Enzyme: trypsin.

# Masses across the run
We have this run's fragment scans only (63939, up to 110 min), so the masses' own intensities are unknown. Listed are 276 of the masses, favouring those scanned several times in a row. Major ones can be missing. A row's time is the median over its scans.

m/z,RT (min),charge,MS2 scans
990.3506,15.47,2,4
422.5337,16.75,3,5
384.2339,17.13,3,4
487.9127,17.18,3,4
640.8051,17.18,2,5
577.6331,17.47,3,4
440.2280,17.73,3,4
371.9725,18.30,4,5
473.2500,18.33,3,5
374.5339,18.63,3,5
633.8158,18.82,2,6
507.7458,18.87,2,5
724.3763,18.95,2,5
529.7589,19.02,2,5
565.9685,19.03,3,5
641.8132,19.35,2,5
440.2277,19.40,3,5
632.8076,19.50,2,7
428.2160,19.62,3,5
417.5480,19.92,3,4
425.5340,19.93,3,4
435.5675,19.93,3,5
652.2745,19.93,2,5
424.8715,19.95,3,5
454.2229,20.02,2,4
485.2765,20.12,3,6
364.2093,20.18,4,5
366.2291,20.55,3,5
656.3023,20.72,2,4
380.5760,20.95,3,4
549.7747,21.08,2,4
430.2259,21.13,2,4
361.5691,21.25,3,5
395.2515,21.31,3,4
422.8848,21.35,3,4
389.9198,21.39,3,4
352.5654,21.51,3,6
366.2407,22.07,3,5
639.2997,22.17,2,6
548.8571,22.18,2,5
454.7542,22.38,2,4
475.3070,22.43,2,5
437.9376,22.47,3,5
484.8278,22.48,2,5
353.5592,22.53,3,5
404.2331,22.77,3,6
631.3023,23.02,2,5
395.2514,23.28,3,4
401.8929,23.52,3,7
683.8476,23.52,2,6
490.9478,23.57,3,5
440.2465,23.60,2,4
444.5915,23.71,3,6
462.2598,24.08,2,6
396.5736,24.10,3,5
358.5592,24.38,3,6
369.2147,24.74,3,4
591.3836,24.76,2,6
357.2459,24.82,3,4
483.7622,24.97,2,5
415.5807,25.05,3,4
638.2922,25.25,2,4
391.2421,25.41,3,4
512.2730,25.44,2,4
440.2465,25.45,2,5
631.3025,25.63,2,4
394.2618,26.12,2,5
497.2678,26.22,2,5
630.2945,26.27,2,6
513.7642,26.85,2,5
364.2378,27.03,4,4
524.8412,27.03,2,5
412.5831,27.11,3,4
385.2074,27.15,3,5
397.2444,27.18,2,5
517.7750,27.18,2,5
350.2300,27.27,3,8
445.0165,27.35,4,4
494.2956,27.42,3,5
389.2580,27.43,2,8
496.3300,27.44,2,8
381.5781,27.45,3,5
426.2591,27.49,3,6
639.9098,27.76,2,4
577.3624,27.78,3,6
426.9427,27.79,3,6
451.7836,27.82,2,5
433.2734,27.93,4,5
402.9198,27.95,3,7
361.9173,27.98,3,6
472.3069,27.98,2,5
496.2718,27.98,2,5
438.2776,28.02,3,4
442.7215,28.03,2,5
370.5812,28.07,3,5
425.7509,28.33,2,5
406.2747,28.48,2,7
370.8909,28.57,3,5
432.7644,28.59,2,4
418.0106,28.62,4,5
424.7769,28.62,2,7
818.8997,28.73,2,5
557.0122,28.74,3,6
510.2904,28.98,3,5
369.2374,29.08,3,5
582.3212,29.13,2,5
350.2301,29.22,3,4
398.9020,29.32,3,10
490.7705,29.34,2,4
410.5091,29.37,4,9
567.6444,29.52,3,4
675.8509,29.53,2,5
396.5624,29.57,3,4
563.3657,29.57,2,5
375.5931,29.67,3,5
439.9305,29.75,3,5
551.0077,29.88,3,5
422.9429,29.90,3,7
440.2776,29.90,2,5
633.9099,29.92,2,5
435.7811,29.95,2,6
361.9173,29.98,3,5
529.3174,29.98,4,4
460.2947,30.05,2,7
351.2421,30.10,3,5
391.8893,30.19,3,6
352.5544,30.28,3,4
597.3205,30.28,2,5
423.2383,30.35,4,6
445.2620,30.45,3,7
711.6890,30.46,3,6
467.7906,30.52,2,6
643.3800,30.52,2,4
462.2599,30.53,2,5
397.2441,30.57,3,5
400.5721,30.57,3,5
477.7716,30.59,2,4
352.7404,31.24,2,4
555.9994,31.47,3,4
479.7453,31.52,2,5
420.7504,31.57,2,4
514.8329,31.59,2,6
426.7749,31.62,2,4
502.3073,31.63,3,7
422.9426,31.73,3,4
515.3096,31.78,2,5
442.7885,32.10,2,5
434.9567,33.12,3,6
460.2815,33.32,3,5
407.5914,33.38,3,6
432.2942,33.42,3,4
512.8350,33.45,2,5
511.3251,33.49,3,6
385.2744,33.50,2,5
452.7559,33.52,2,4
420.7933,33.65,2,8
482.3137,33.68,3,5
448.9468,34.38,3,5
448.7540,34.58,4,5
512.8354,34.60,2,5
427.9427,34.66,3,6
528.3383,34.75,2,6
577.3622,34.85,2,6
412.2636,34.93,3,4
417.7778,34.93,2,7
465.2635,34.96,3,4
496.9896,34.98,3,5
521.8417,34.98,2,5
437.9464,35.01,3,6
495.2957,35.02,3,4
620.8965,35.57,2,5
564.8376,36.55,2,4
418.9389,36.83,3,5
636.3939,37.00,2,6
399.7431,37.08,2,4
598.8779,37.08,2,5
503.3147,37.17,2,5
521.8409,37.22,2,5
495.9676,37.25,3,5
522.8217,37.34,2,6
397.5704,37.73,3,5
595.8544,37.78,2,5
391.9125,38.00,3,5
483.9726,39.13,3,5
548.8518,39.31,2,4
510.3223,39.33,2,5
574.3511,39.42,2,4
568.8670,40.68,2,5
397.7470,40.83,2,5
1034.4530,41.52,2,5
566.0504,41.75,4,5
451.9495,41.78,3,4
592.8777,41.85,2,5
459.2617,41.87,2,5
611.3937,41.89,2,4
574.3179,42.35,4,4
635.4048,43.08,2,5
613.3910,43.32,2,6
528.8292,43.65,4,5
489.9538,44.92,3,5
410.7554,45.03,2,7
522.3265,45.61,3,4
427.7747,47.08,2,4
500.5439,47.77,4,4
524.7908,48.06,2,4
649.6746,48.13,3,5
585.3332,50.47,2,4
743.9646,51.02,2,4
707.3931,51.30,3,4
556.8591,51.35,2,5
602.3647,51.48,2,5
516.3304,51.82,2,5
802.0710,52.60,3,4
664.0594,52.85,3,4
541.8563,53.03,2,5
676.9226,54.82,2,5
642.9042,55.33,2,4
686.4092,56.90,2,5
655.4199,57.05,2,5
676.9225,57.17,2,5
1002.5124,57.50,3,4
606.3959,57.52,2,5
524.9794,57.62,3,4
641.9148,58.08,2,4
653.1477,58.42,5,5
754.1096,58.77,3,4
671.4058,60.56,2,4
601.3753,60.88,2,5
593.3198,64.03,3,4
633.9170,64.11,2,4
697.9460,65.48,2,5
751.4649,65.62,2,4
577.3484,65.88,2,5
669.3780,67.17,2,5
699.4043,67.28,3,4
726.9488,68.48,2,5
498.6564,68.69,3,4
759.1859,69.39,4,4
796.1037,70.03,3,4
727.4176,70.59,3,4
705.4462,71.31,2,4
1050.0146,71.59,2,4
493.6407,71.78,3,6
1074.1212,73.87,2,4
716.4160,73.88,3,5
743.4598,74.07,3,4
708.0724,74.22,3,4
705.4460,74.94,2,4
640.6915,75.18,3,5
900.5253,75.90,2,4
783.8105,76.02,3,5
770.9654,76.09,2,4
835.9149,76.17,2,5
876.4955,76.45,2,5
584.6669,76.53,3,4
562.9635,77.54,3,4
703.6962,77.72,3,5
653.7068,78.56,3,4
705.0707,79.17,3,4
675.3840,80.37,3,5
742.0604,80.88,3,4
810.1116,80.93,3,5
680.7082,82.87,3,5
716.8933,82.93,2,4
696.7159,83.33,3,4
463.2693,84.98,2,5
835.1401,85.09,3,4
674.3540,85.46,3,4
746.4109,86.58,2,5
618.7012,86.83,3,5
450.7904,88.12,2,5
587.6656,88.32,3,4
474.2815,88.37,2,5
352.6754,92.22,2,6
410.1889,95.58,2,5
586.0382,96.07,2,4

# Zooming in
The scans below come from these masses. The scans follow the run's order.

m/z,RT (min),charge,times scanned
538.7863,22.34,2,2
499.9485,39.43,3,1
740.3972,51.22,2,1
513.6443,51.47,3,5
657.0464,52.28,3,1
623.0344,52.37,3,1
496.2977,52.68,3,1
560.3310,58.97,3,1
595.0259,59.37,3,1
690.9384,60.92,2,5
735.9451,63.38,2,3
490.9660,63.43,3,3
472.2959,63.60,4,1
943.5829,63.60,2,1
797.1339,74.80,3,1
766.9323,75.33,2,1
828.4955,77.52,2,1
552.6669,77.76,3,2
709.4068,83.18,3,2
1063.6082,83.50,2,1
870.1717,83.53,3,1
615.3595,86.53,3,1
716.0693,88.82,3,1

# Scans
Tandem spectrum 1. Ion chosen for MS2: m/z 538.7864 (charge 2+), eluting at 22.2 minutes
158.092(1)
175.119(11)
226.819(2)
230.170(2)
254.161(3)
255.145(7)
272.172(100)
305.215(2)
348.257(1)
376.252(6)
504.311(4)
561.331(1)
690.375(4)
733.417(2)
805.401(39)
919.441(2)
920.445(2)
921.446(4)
Peptide call: [TMTpro]-AQGEDPR, very high
Fragment annotation: {"158.092": "y1-NH3+", "175.119": "y1+", "254.161": "y2-H2O+", "255.145": "y2-NH3+", "272.172": "y2+", "305.215": "cleaved tag", "348.257": "a1+", "376.252": "b1+", "504.311": "b2+", "561.331": "b3+", "690.375": "b4+", "805.401": "b5+"}

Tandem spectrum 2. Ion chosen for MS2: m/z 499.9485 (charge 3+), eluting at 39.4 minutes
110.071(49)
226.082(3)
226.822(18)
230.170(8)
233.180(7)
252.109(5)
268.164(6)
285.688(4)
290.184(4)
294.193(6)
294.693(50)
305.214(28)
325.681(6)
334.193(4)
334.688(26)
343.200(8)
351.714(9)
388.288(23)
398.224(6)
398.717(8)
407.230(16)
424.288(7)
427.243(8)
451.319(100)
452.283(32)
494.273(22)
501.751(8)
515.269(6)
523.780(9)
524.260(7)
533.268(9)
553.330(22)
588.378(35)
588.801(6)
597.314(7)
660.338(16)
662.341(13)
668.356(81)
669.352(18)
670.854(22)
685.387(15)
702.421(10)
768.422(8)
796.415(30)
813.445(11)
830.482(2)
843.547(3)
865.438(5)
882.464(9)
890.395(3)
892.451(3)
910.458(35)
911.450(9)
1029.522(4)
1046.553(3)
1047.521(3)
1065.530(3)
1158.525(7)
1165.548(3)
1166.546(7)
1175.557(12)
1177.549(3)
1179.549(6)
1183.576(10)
Peptide call: [TMTpro]-FTDQNHK[TMTpro], very high
Fragment annotation: {"110.071": "immonium H", "252.109": "int. NH", "294.693": "y2++", "305.214": "cleaved tag", "343.200": "y3-NH3++", "351.714": "y3++", "407.230": "y4-NH3++", "424.288": "a1+", "451.319": "y1+", "452.283": "b1+", "494.273": "precursor-NH3+++", "515.269": "y6-NH3++", "523.780": "y6++", "524.260": "b6++", "553.330": "b2+", "588.378": "y2+", "668.356": "b3+", "685.387": "y3-NH3+", "702.421": "y3+", "768.422": "a4+", "796.415": "b4+", "830.482": "y4+", "882.464": "a5+", "892.451": "b5-H2O+", "910.458": "b5+", "1046.553": "y6+", "1047.521": "b6+"}

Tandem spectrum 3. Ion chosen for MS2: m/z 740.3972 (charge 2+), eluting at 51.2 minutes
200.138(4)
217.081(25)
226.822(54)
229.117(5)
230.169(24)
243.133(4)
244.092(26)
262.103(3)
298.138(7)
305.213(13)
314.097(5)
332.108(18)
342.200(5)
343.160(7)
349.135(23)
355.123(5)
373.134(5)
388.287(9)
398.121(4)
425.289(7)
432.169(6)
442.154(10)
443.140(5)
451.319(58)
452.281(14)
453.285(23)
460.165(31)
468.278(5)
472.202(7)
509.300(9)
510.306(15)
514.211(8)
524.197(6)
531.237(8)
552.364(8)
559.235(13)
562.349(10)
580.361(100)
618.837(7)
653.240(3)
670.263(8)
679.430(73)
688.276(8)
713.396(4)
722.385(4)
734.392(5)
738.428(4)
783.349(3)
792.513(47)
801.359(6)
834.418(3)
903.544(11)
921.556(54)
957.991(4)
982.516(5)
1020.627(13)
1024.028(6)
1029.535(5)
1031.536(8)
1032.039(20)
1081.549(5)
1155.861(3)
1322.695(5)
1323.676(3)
Peptide call: SEDQVELVEK[TMTpro], very high
Fragment annotation: {"217.081": "b2+", "229.117": "int. VE", "243.133": "int. EL", "244.092": "int. DQ", "305.213": "cleaved tag", "314.097": "b3-H2O+", "332.108": "b3+", "342.200": "int. VEL", "343.160": "int. DQV", "355.123": "int. EDQ-H2O", "373.134": "int. EDQ", "432.169": "a4+", "442.154": "b4-H2O+", "443.140": "b4-NH3+", "451.319": "y1+", "452.281": "y5-H2O++", "460.165": "b4+", "472.202": "int. EDQV", "531.237": "a5+", "559.235": "b5+", "562.349": "y2-H2O+", "580.361": "y2+", "670.263": "b6-H2O+", "679.430": "y3+", "688.276": "b6+", "783.349": "b7-H2O+", "792.513": "y4+", "801.359": "b7+", "903.544": "y5-H2O+", "921.556": "y5+", "1020.627": "y6+"}

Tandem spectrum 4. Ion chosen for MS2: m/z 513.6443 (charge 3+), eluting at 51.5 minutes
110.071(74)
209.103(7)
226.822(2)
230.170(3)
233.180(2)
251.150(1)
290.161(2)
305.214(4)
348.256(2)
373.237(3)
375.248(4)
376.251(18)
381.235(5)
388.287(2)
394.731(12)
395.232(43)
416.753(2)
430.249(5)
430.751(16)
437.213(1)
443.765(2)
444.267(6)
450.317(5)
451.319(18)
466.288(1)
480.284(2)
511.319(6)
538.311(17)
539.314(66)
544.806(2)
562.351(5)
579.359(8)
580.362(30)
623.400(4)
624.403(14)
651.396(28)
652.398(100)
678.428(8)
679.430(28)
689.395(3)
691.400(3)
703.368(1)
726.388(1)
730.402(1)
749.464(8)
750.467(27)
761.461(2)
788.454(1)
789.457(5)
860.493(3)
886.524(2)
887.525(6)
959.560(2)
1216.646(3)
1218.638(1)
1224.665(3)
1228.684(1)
Peptide call: [TMTpro]-AYIHAVEK[TMTpro], very high
Fragment annotation: {"110.071": "immonium H", "209.103": "int. HA", "251.150": "int. IH", "305.214": "cleaved tag", "348.256": "a1+", "376.251": "b1+", "395.232": "b4++", "430.751": "b5++", "437.213": "int. HAVE", "444.267": "y5++", "451.319": "y1+", "480.284": "b6++", "511.319": "a2+", "539.314": "b2+", "544.806": "b7++", "562.351": "y2-H2O+", "580.362": "y2+", "624.403": "a3+", "652.398": "b3+", "679.430": "y3+", "750.467": "y4+", "761.461": "a4+", "789.457": "b4+", "860.493": "b5+", "887.525": "y5+", "959.560": "b6+"}

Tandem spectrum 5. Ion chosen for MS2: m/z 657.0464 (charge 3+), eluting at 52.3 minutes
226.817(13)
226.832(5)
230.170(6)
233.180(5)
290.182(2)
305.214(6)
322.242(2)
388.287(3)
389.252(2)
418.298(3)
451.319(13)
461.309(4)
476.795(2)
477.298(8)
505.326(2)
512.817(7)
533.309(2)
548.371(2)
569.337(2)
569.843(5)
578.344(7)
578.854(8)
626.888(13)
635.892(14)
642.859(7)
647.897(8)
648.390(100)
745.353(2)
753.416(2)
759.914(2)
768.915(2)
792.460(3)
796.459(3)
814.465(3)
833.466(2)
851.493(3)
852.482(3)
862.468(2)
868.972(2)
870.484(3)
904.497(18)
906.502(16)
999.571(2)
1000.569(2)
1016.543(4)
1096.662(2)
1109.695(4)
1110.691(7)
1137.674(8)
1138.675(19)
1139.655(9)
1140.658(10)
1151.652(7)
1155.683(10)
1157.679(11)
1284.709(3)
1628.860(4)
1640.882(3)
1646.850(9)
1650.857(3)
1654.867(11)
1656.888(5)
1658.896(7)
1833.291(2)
Peptide call: [TMTpro]-TK[TMTpro]DAMEAYK[TMTpro], high
Fragment annotation: {"305.214": "cleaved tag", "451.319": "y1+", "477.298": "b3++", "512.817": "b4++", "569.337": "b5-H2O++", "578.344": "b5++", "642.859": "b6++", "759.914": "b8++", "796.459": "y4-H2O+", "814.465": "y4+", "1016.543": "y6+", "1137.674": "b5-H2O+", "1155.683": "b5+", "1284.709": "b6+"}

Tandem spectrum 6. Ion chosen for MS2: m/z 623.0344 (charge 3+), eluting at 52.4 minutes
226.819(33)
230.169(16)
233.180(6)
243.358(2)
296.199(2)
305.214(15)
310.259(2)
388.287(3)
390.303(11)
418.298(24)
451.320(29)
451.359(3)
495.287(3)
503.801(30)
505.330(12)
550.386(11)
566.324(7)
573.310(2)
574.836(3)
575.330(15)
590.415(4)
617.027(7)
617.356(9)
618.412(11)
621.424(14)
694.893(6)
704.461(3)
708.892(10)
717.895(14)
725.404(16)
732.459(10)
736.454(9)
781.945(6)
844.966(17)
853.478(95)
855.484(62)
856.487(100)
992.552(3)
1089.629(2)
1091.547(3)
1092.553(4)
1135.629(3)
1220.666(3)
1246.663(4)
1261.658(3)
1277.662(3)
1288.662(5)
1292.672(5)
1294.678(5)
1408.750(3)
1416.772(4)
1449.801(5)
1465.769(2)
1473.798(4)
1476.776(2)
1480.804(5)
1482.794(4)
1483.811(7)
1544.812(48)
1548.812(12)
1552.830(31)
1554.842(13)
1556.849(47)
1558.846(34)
Peptide call: [TMTpro]-ISLNENRDAVK[TMTpro], very high
Fragment annotation: {"305.214": "cleaved tag", "390.303": "a1+", "418.298": "b1+", "451.320": "y1+", "495.287": "y6-NH3++", "503.801": "y6++", "505.330": "b2+", "550.386": "y2+", "566.324": "b7++", "590.415": "a3+", "617.027": "precursor-H2O+++", "617.356": "precursor-NH3+++", "618.412": "b3+", "621.424": "y3+", "704.461": "a4+", "708.892": "b10++", "725.404": "y10++", "732.459": "b4+", "736.454": "y4+", "1135.629": "y7+", "1246.663": "b8+", "1416.772": "b10+", "1449.801": "y10+"}

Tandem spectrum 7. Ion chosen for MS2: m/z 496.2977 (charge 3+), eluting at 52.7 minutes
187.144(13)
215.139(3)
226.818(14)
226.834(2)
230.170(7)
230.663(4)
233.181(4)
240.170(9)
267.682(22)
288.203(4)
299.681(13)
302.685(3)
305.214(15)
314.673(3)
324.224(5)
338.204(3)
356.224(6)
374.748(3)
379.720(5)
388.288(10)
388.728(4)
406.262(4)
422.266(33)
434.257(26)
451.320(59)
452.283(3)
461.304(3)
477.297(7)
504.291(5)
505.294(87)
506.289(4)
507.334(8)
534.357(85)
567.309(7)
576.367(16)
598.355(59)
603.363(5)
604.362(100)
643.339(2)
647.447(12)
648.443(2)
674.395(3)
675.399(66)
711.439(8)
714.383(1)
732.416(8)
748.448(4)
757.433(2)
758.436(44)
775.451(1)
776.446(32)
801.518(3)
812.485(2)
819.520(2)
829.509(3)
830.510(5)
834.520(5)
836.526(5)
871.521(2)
Peptide call: [TMTpro]-EAVATIM[Oxidation]K[TMTpro], very high
Fragment annotation: {"187.144": "int. TI-CO", "215.139": "int. TI", "267.682": "y2-CH4SO++", "299.681": "y2++", "305.214": "cleaved tag", "324.224": "y3-CH4SO++", "356.224": "y3++", "406.262": "a1+", "434.257": "b1+", "451.320": "y1+", "477.297": "a2+", "505.294": "b2+", "534.357": "y2-CH4SO+", "576.367": "a3+", "598.355": "y2+", "604.362": "b3+", "675.399": "b4+", "711.439": "y3+", "748.448": "a5+", "758.436": "b5-H2O+", "776.446": "b5+", "812.485": "y4+", "819.520": "y5-CH4SO+", "871.521": "b6-H2O+"}

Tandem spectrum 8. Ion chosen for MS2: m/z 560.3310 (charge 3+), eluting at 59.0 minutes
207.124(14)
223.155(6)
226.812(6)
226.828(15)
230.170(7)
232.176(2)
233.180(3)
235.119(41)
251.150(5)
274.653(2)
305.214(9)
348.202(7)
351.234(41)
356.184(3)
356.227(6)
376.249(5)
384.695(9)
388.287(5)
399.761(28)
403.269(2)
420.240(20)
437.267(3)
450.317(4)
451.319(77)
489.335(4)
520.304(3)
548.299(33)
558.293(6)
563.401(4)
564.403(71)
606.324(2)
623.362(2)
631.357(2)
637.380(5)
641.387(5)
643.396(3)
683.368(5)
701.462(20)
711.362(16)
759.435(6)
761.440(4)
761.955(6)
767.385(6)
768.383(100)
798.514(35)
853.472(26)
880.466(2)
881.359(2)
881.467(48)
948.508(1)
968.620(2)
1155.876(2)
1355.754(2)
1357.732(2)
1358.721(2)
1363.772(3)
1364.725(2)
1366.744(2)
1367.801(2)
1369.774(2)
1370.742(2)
Peptide call: [TMTpro]-DQYGIPHIK[TMTpro], very high
Fragment annotation: {"207.124": "int. PH-CO", "223.155": "int. HI-CO", "235.119": "int. PH", "251.150": "int. HI", "305.214": "cleaved tag", "348.202": "int. IPH", "351.234": "y3++", "399.761": "y4++", "420.240": "b1+", "451.319": "y1+", "520.304": "a2+", "548.299": "b2+", "558.293": "b7++", "564.403": "y2+", "606.324": "b8-NH3++", "683.368": "a3+", "701.462": "y3+", "711.362": "b3+", "768.383": "b4+", "798.514": "y4+", "853.472": "a5+", "881.467": "b5+", "968.620": "y6+"}

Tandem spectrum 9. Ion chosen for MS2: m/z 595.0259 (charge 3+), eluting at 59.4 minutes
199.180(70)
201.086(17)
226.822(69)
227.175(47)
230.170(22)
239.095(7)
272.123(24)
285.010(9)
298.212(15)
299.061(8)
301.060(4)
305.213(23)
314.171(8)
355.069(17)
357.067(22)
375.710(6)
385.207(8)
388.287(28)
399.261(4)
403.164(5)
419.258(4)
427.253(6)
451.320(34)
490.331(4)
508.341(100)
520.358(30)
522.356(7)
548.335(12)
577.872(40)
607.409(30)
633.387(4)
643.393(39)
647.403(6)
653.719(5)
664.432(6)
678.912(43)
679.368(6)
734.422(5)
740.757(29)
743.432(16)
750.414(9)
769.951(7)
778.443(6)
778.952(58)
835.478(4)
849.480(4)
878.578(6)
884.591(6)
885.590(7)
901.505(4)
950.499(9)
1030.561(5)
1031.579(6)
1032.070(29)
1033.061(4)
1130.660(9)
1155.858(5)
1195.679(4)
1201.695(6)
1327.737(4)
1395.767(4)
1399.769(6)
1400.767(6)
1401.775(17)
Peptide call: LIAEAMDK[TMTpro]VGK[TMTpro], very high
Fragment annotation: {"199.180": "a2+", "201.086": "int. AE", "227.175": "b2+", "272.123": "int. AEA", "298.212": "b3+", "305.213": "cleaved tag", "314.171": "int. IAE", "385.207": "int. IAEA", "399.261": "a4+", "403.164": "int. AEAM", "427.253": "b4+", "451.320": "y1+", "490.331": "y2-H2O+", "508.341": "y2+", "520.358": "y4++", "548.335": "int. DK[TMTpro]", "577.872": "y5++", "607.409": "y3+", "643.393": "y6++", "647.403": "int. DK[TMTpro]V", "678.912": "y7++", "734.422": "y8-H2O++", "743.432": "y8++", "750.414": "int. AMDK[TMTpro]", "769.951": "y9-H2O++", "778.443": "int. MDK[TMTpro]V", "778.952": "y9++"}

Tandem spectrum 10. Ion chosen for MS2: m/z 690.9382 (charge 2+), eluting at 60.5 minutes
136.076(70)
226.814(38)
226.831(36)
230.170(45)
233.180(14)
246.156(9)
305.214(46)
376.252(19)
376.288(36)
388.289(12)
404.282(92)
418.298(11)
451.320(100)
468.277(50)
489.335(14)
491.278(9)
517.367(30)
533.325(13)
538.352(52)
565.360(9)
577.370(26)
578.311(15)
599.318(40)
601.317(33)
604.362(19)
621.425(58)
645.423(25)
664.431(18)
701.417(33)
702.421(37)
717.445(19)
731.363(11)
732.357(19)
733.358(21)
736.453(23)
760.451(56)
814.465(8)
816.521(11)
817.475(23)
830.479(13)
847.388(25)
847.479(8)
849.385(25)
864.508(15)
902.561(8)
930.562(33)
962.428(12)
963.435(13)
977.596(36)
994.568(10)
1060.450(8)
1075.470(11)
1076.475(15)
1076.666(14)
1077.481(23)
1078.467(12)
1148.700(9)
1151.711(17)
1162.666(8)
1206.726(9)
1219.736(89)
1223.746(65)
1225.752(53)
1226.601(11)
Peptide call: [TMTpro]-VEAIVNK[TMTpro], high
Fragment annotation: {"305.214": "cleaved tag", "376.288": "a1+", "404.282": "b1+", "451.320": "y1+", "533.325": "b2+", "565.360": "y2+", "604.362": "b3+", "664.431": "y3+", "717.445": "b4+", "816.521": "b5+", "902.561": "a6+", "930.562": "b6+", "977.596": "y6+"}

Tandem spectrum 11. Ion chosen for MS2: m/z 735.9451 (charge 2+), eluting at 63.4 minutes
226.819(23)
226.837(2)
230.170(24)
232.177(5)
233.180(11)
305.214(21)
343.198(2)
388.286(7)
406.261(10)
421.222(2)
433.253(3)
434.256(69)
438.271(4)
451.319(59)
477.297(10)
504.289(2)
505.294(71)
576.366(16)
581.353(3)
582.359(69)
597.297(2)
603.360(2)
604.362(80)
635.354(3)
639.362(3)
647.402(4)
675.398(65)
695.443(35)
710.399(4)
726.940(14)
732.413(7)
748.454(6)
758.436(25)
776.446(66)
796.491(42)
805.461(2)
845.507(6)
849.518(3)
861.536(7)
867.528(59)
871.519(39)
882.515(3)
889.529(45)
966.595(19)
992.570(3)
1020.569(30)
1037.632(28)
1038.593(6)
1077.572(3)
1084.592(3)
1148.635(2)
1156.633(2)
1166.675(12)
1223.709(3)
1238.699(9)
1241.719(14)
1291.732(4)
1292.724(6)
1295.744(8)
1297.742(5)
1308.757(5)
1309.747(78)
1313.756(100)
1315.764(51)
Relative to scan 7, the neutral mass is about 16.00 Da lighter. Recurring here: scan 7's b1+, b2+, b3+, b4+, b5+ and y1+. Moved by the same mass: that scan's y2+ to 582.359, y3+ to 695.443, y4+ to 796.491.
Peptide call: [TMTpro]-EAVATIMK[TMTpro], very high
Fragment annotation: {"305.214": "cleaved tag", "343.198": "int. AVAT", "406.261": "a1+", "434.256": "b1+", "451.319": "y1+", "477.297": "a2+", "505.294": "b2+", "576.366": "a3+", "582.359": "y2+", "604.362": "b3+", "647.402": "a4+", "675.398": "b4+", "695.443": "y3+", "726.940": "precursor-H2O++", "748.454": "a5+", "758.436": "b5-H2O+", "776.446": "b5+", "796.491": "y4+", "849.518": "y5-H2O+", "861.536": "a6+", "867.528": "y5+", "871.519": "b6-H2O+", "889.529": "b6+", "966.595": "y6+", "992.570": "a7+", "1020.569": "b7+", "1037.632": "y7+"}

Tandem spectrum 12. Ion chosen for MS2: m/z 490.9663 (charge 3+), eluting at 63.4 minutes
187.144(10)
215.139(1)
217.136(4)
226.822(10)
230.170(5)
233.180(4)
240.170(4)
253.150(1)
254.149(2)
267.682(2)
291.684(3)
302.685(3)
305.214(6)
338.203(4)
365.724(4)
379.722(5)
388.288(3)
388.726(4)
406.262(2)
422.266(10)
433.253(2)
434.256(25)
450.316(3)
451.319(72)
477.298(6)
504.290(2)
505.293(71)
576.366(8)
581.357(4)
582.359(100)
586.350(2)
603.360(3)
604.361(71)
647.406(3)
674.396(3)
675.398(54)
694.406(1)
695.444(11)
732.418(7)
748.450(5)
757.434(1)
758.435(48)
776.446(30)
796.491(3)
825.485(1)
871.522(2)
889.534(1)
Same neutral mass as scan 11, at another charge and at about the same time. The peaks in common include scan 11's b3+, b4+, b5+, b6+, y1+, y2+, y3+ and y4+.
Peptide call: [TMTpro]-EAVATIMK[TMTpro], very high
Fragment annotation: {"187.144": "int. TI-CO", "215.139": "int. TI", "291.684": "y2++", "305.214": "cleaved tag", "406.262": "a1+", "434.256": "b1+", "451.319": "y1+", "477.298": "a2+", "505.293": "b2+", "576.366": "a3+", "582.359": "y2+", "586.350": "b3-H2O+", "604.361": "b3+", "647.406": "a4+", "675.398": "b4+", "695.444": "y3+", "748.450": "a5+", "758.435": "b5-H2O+", "776.446": "b5+", "796.491": "y4+", "871.522": "b6-H2O+", "889.534": "b6+"}

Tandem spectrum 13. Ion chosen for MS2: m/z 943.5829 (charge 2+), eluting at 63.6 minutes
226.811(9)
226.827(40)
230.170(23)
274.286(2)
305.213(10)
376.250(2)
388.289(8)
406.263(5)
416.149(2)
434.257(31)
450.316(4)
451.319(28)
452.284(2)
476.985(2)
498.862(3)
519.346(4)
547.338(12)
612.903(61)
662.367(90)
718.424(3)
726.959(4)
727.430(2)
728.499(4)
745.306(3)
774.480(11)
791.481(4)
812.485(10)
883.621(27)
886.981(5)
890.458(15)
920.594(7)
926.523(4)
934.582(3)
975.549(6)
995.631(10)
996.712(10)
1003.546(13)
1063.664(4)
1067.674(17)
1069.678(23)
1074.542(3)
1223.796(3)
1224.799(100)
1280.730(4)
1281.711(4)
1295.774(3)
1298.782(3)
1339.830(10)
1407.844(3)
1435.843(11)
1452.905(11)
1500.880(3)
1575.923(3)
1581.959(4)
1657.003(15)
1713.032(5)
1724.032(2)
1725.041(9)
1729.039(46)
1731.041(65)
Peptide call: [TMTpro]-ELDPMIK[TMTpro]K[TMTpro], low; [TMTpro]-ELDPMLK[TMTpro]K[TMTpro], low
The sequence fits with Ile and with Leu.
Fragment annotation (top candidate): {"305.213": "cleaved tag", "406.263": "a1+", "434.257": "b1+", "451.319": "y1+", "519.346": "a2+", "547.338": "b2+", "612.903": "y5++", "662.367": "b3+", "718.424": "b7++", "726.959": "y7++", "774.480": "int. PMIK[TMTpro]", "883.621": "y2+", "890.458": "b5+", "934.582": "precursor-H2O++", "975.549": "a6+", "996.712": "y3+", "1003.546": "b6+", "1224.799": "y5+", "1339.830": "y6+", "1407.844": "a7+", "1435.843": "b7+", "1452.905": "y7+"}

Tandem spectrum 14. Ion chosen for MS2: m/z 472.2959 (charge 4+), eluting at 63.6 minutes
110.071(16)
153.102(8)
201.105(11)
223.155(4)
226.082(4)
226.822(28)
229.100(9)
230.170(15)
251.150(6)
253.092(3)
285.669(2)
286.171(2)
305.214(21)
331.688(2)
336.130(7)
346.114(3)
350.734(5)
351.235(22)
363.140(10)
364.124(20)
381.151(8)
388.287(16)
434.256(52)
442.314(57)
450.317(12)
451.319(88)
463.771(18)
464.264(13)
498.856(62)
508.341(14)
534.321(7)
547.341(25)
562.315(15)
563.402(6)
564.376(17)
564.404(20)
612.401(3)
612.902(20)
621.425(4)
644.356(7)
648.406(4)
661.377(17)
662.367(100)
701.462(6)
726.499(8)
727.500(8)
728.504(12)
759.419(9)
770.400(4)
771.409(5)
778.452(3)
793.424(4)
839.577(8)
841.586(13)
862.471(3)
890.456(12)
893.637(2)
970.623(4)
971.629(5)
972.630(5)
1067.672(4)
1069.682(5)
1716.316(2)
Peptide call: [TMTpro]-ELDPMIK[TMTpro]K[TMTpro], low; [TMTpro]-ELDPMLK[TMTpro]K[TMTpro], low
The sequence fits with Ile and with Leu.
Fragment annotation (top candidate): {"201.105": "int. PM-CO", "229.100": "int. PM", "305.214": "cleaved tag", "434.256": "b1+", "442.314": "y2++", "451.319": "y1+", "498.856": "y3++", "547.341": "b2+", "564.376": "y4++", "612.902": "y5++", "644.356": "b3-H2O+", "662.367": "b3+", "759.419": "b4+", "862.471": "a5+", "890.456": "b5+"}

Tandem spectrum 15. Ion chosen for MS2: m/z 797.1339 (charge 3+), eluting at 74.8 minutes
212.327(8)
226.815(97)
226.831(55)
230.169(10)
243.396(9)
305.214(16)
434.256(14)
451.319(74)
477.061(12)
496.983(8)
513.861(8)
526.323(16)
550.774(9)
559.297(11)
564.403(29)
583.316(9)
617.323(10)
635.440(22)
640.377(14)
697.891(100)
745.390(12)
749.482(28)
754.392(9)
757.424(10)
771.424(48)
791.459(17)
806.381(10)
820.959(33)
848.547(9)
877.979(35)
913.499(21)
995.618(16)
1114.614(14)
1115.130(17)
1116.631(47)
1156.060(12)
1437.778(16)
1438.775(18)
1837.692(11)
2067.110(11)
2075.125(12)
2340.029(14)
Peptide call: [TMTpro]-EK[TMTpro]GQVEDFVNAIK[TMTpro], very high
Fragment annotation: {"305.214": "cleaved tag", "434.256": "b1+", "451.319": "y1+", "526.323": "b4++", "564.403": "y2+", "635.440": "y3+", "640.377": "b6++", "697.891": "b7++", "749.482": "y4+", "771.424": "b8++", "791.459": "precursor-NH3+++", "820.959": "b9++", "848.547": "y5+", "877.979": "b10++", "913.499": "b11++", "995.618": "y6+"}

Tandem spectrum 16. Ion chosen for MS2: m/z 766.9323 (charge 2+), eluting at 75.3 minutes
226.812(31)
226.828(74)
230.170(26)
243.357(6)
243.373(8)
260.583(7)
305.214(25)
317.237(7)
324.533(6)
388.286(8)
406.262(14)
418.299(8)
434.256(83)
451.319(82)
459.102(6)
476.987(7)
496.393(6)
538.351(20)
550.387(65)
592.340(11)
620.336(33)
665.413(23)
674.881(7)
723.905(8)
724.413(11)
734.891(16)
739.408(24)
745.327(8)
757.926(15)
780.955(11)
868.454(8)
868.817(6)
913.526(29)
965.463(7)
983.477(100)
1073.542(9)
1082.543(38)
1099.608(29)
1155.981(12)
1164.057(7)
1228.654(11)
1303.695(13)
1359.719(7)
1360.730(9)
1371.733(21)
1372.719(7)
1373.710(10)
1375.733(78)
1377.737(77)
Peptide call: [TMTpro]-Q[Deamidated]WFTDVK[TMTpro], very high
Fragment annotation: {"305.214": "cleaved tag", "406.262": "a1+", "434.256": "b1+", "451.319": "y1+", "550.387": "y2+", "592.340": "a2+", "620.336": "b2+", "665.413": "y3+", "739.408": "a3+", "757.926": "precursor-H2O++", "868.454": "b4+", "913.526": "y5+", "965.463": "b5-H2O+", "983.477": "b5+", "1082.543": "b6+", "1099.608": "y6+"}

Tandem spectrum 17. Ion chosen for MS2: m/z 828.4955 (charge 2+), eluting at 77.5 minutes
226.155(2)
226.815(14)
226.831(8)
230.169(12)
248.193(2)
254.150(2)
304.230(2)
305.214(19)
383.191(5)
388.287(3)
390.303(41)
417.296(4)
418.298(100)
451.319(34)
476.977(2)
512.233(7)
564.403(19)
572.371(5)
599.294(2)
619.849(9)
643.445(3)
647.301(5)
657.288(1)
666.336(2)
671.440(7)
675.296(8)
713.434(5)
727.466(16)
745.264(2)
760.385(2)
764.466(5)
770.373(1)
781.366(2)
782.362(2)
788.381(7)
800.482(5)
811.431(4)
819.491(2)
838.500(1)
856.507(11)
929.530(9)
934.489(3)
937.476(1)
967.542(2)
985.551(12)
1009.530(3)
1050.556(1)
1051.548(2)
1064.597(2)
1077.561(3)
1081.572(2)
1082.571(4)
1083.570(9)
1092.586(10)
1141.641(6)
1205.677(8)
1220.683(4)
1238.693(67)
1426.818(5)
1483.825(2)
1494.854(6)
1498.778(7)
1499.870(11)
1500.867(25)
Peptide call: [TMTpro]-LPGVEEYIK[TMTpro], very high
Fragment annotation: {"254.150": "int. PGV", "305.214": "cleaved tag", "383.191": "int. PGVE", "390.303": "a1+", "418.298": "b1+", "451.319": "y1+", "512.233": "int. PGVEE", "564.403": "y2+", "572.371": "b3+", "619.849": "y8++", "643.445": "a4+", "671.440": "b4+", "675.296": "int. PGVEEY", "727.466": "y3+", "800.482": "b5+", "819.491": "precursor-H2O++", "838.500": "y4-H2O+", "856.507": "y4+", "929.530": "b6+", "967.542": "y5-H2O+", "985.551": "y5+", "1064.597": "a7+", "1092.586": "b7+", "1141.641": "y7+", "1205.677": "b8+", "1220.683": "y8-H2O+", "1238.693": "y8+"}

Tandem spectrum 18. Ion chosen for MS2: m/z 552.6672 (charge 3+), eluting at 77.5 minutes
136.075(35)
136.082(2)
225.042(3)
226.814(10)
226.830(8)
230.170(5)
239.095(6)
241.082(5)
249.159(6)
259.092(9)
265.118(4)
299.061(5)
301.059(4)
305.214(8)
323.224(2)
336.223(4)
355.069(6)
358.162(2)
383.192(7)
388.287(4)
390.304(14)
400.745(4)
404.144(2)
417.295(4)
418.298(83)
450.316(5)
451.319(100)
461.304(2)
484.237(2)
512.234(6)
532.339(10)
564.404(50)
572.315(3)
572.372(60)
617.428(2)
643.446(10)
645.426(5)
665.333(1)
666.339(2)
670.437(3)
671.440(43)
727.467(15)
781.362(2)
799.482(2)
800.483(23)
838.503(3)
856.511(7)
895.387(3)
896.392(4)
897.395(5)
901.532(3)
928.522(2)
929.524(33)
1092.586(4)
Same neutral mass as scan 17, in a different charge state and at about the same time. Recurring here: scan 17's b4+, b5+, b6+, b7+, y1+, y2+, y3+ and y4+.
Peptide call: [TMTpro]-LPGVEEYIK[TMTpro], very high
Fragment annotation: {"136.075": "immonium Y", "241.082": "int. EE-H2O", "259.092": "int. EE", "305.214": "cleaved tag", "358.162": "int. VEE", "383.192": "int. PGVE", "390.304": "a1+", "418.298": "b1+", "451.319": "y1+", "512.234": "int. PGVEE", "564.404": "y2+", "572.372": "b3+", "643.446": "a4+", "671.440": "b4+", "727.467": "y3+", "800.483": "b5+", "838.503": "y4-H2O+", "856.511": "y4+", "901.532": "a6+", "929.524": "b6+", "1092.586": "b7+"}

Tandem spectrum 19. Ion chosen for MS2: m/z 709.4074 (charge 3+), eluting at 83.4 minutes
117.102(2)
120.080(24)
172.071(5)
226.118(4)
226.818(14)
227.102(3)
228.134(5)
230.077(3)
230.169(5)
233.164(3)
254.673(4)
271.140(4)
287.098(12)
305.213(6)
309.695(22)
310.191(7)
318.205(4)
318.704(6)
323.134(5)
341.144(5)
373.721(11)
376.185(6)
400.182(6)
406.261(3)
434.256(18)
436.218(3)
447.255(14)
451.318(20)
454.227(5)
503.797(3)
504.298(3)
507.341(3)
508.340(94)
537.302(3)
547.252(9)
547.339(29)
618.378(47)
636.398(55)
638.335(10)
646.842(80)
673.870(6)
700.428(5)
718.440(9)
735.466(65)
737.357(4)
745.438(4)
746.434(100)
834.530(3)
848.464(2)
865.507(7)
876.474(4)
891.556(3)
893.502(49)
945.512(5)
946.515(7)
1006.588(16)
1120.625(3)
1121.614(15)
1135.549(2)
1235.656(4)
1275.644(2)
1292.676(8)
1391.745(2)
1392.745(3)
Peptide call: [TMTpro]-ELAQFLDNGVVQGK[TMTpro], very high
Fragment annotation: {"120.080": "immonium F", "172.071": "int. NG", "228.134": "int. VQ", "230.077": "int. DN", "254.673": "y2++", "271.140": "int. NGV", "287.098": "int. DNG", "305.213": "cleaved tag", "310.191": "y3-NH3++", "318.704": "y3++", "376.185": "int. FLD", "400.182": "int. LDNG", "406.261": "a1+", "434.256": "b1+", "451.318": "y1+", "508.340": "y2+", "547.339": "b2+", "618.378": "b3+", "636.398": "y3+", "718.440": "y4-NH3+", "735.466": "y4+", "746.434": "b4+", "834.530": "y5+", "865.507": "a5+", "876.474": "b5-NH3+", "891.556": "y6+", "893.502": "b5+", "1006.588": "b6+", "1120.625": "y8+", "1121.614": "b7+", "1235.656": "b8+", "1275.644": "b9-NH3+", "1292.676": "b9+", "1391.745": "b10+", "1392.745": "b10+ isotope"}

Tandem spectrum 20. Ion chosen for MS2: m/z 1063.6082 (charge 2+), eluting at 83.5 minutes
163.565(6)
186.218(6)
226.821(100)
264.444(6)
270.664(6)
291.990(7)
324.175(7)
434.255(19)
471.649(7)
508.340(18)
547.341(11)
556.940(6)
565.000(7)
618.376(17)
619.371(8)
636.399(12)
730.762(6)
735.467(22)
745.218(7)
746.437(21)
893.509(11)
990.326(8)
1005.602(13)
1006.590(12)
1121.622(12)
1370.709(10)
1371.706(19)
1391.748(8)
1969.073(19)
Same neutral mass as scan 19, in a different charge state and at about the same time. Recurring here: that scan's b4+, b5+, b6+, b7+, b10+, y2+, y3+ and y4+.
Peptide call: [TMTpro]-ELAQFLDNGVVQGK[TMTpro], very high
Fragment annotation: {"434.255": "b1+", "508.340": "y2+", "547.341": "b2+", "618.376": "b3+", "619.371": "y3-NH3+", "636.399": "y3+", "735.467": "y4+", "746.437": "b4+", "893.509": "b5+", "1005.602": "y7+", "1006.590": "b6+", "1121.622": "b7+", "1391.748": "b10+"}

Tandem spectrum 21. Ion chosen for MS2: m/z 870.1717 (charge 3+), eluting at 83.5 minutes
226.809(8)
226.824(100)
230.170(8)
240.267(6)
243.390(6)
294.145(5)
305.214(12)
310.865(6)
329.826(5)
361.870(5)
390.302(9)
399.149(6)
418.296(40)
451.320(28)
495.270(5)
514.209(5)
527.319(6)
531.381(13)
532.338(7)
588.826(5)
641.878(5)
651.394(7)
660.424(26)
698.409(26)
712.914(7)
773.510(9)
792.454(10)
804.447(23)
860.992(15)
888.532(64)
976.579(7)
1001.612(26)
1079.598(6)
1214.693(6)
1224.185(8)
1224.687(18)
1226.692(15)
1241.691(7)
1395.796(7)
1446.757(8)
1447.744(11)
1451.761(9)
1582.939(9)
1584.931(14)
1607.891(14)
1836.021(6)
Peptide call: [TMTpro]-ILELDIPDGEYYK[TMTpro]K[TMTpro], very high
Fragment annotation: {"305.214": "cleaved tag", "390.302": "a1+", "399.149": "int. PDGE", "418.296": "b1+", "451.320": "y1+", "531.381": "b2+", "660.424": "b3+", "698.409": "y6++", "773.510": "b4+", "804.447": "y8++", "860.992": "y9++", "888.532": "b5+", "1001.612": "b6+", "1079.598": "b13++", "1395.796": "y6+", "1607.891": "y8+", "1836.021": "y10+"}

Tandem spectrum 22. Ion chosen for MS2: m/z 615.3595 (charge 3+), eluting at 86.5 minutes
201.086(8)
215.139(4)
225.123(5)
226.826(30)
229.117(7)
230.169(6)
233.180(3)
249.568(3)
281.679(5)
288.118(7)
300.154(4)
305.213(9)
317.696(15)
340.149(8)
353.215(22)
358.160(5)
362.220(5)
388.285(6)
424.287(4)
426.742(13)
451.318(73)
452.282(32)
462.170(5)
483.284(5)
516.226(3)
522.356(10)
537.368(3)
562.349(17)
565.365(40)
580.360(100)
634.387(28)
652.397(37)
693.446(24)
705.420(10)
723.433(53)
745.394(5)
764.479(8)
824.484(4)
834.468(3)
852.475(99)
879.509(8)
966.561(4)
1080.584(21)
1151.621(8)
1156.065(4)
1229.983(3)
Peptide call: [TMTpro]-FISAELDALEK[TMTpro], very high
Fragment annotation: {"201.086": "int. AE", "229.117": "int. LD", "281.679": "y2-H2O++", "288.118": "int. SAE", "300.154": "int. LDA", "305.213": "cleaved tag", "340.149": "int. ELD-H2O", "358.160": "int. ELD", "424.287": "a1+", "451.318": "y1+", "452.282": "b1+", "537.368": "a2+", "562.349": "y2-H2O+", "565.365": "b2+", "580.360": "y2+", "634.387": "b3-H2O+", "652.397": "b3+", "693.446": "y3+", "705.420": "b4-H2O+", "723.433": "b4+", "764.479": "y4+", "824.484": "a5+", "834.468": "b5-H2O+", "852.475": "b5+", "879.509": "y5+", "1080.584": "b7+", "1151.621": "b8+"}

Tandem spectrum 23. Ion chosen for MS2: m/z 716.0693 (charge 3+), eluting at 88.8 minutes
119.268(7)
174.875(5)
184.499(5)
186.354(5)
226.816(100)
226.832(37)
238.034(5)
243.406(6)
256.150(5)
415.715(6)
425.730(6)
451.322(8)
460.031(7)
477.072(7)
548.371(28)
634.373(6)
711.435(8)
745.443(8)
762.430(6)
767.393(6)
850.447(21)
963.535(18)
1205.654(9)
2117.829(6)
Peptide call: [TMTpro]-LSETDLLEMVYPK[TMTpro], very high
Fragment annotation: {"451.322": "y1+", "548.371": "y2+", "634.373": "b3+", "711.435": "y3+", "850.447": "b5+", "963.535": "b6+", "1205.654": "b8+"}

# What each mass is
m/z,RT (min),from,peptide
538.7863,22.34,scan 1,[TMTpro]-AQGEDPR
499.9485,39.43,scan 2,[TMTpro]-FTDQNHK[TMTpro]
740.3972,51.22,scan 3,SEDQVELVEK[TMTpro]
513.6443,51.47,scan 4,[TMTpro]-AYIHAVEK[TMTpro]
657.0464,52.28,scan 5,[TMTpro]-TK[TMTpro]DAMEAYK[TMTpro]
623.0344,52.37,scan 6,[TMTpro]-ISLNENRDAVK[TMTpro]
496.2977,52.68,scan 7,[TMTpro]-EAVATIM[Oxidation]K[TMTpro]
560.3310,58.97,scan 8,[TMTpro]-DQYGIPHIK[TMTpro]
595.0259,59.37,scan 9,LIAEAMDK[TMTpro]VGK[TMTpro]
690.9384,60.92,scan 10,[TMTpro]-VEAIVNK[TMTpro]
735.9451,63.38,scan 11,[TMTpro]-EAVATIMK[TMTpro]
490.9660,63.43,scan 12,[TMTpro]-EAVATIMK[TMTpro]
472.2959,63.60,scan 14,[TMTpro]-ELDPMIK[TMTpro]K[TMTpro] (I or L uncertain)
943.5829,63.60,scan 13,[TMTpro]-ELDPMIK[TMTpro]K[TMTpro] (I or L uncertain)
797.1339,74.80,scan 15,[TMTpro]-EK[TMTpro]GQVEDFVNAIK[TMTpro]
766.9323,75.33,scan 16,[TMTpro]-Q[Deamidated]WFTDVK[TMTpro]
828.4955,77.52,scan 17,[TMTpro]-LPGVEEYIK[TMTpro]
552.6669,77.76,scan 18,[TMTpro]-LPGVEEYIK[TMTpro]
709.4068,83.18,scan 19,[TMTpro]-ELAQFLDNGVVQGK[TMTpro]
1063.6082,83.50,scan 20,[TMTpro]-ELAQFLDNGVVQGK[TMTpro]
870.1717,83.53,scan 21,[TMTpro]-ILELDIPDGEYYK[TMTpro]K[TMTpro]
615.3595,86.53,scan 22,[TMTpro]-FISAELDALEK[TMTpro]
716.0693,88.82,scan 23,[TMTpro]-LSETDLLEMVYPK[TMTpro]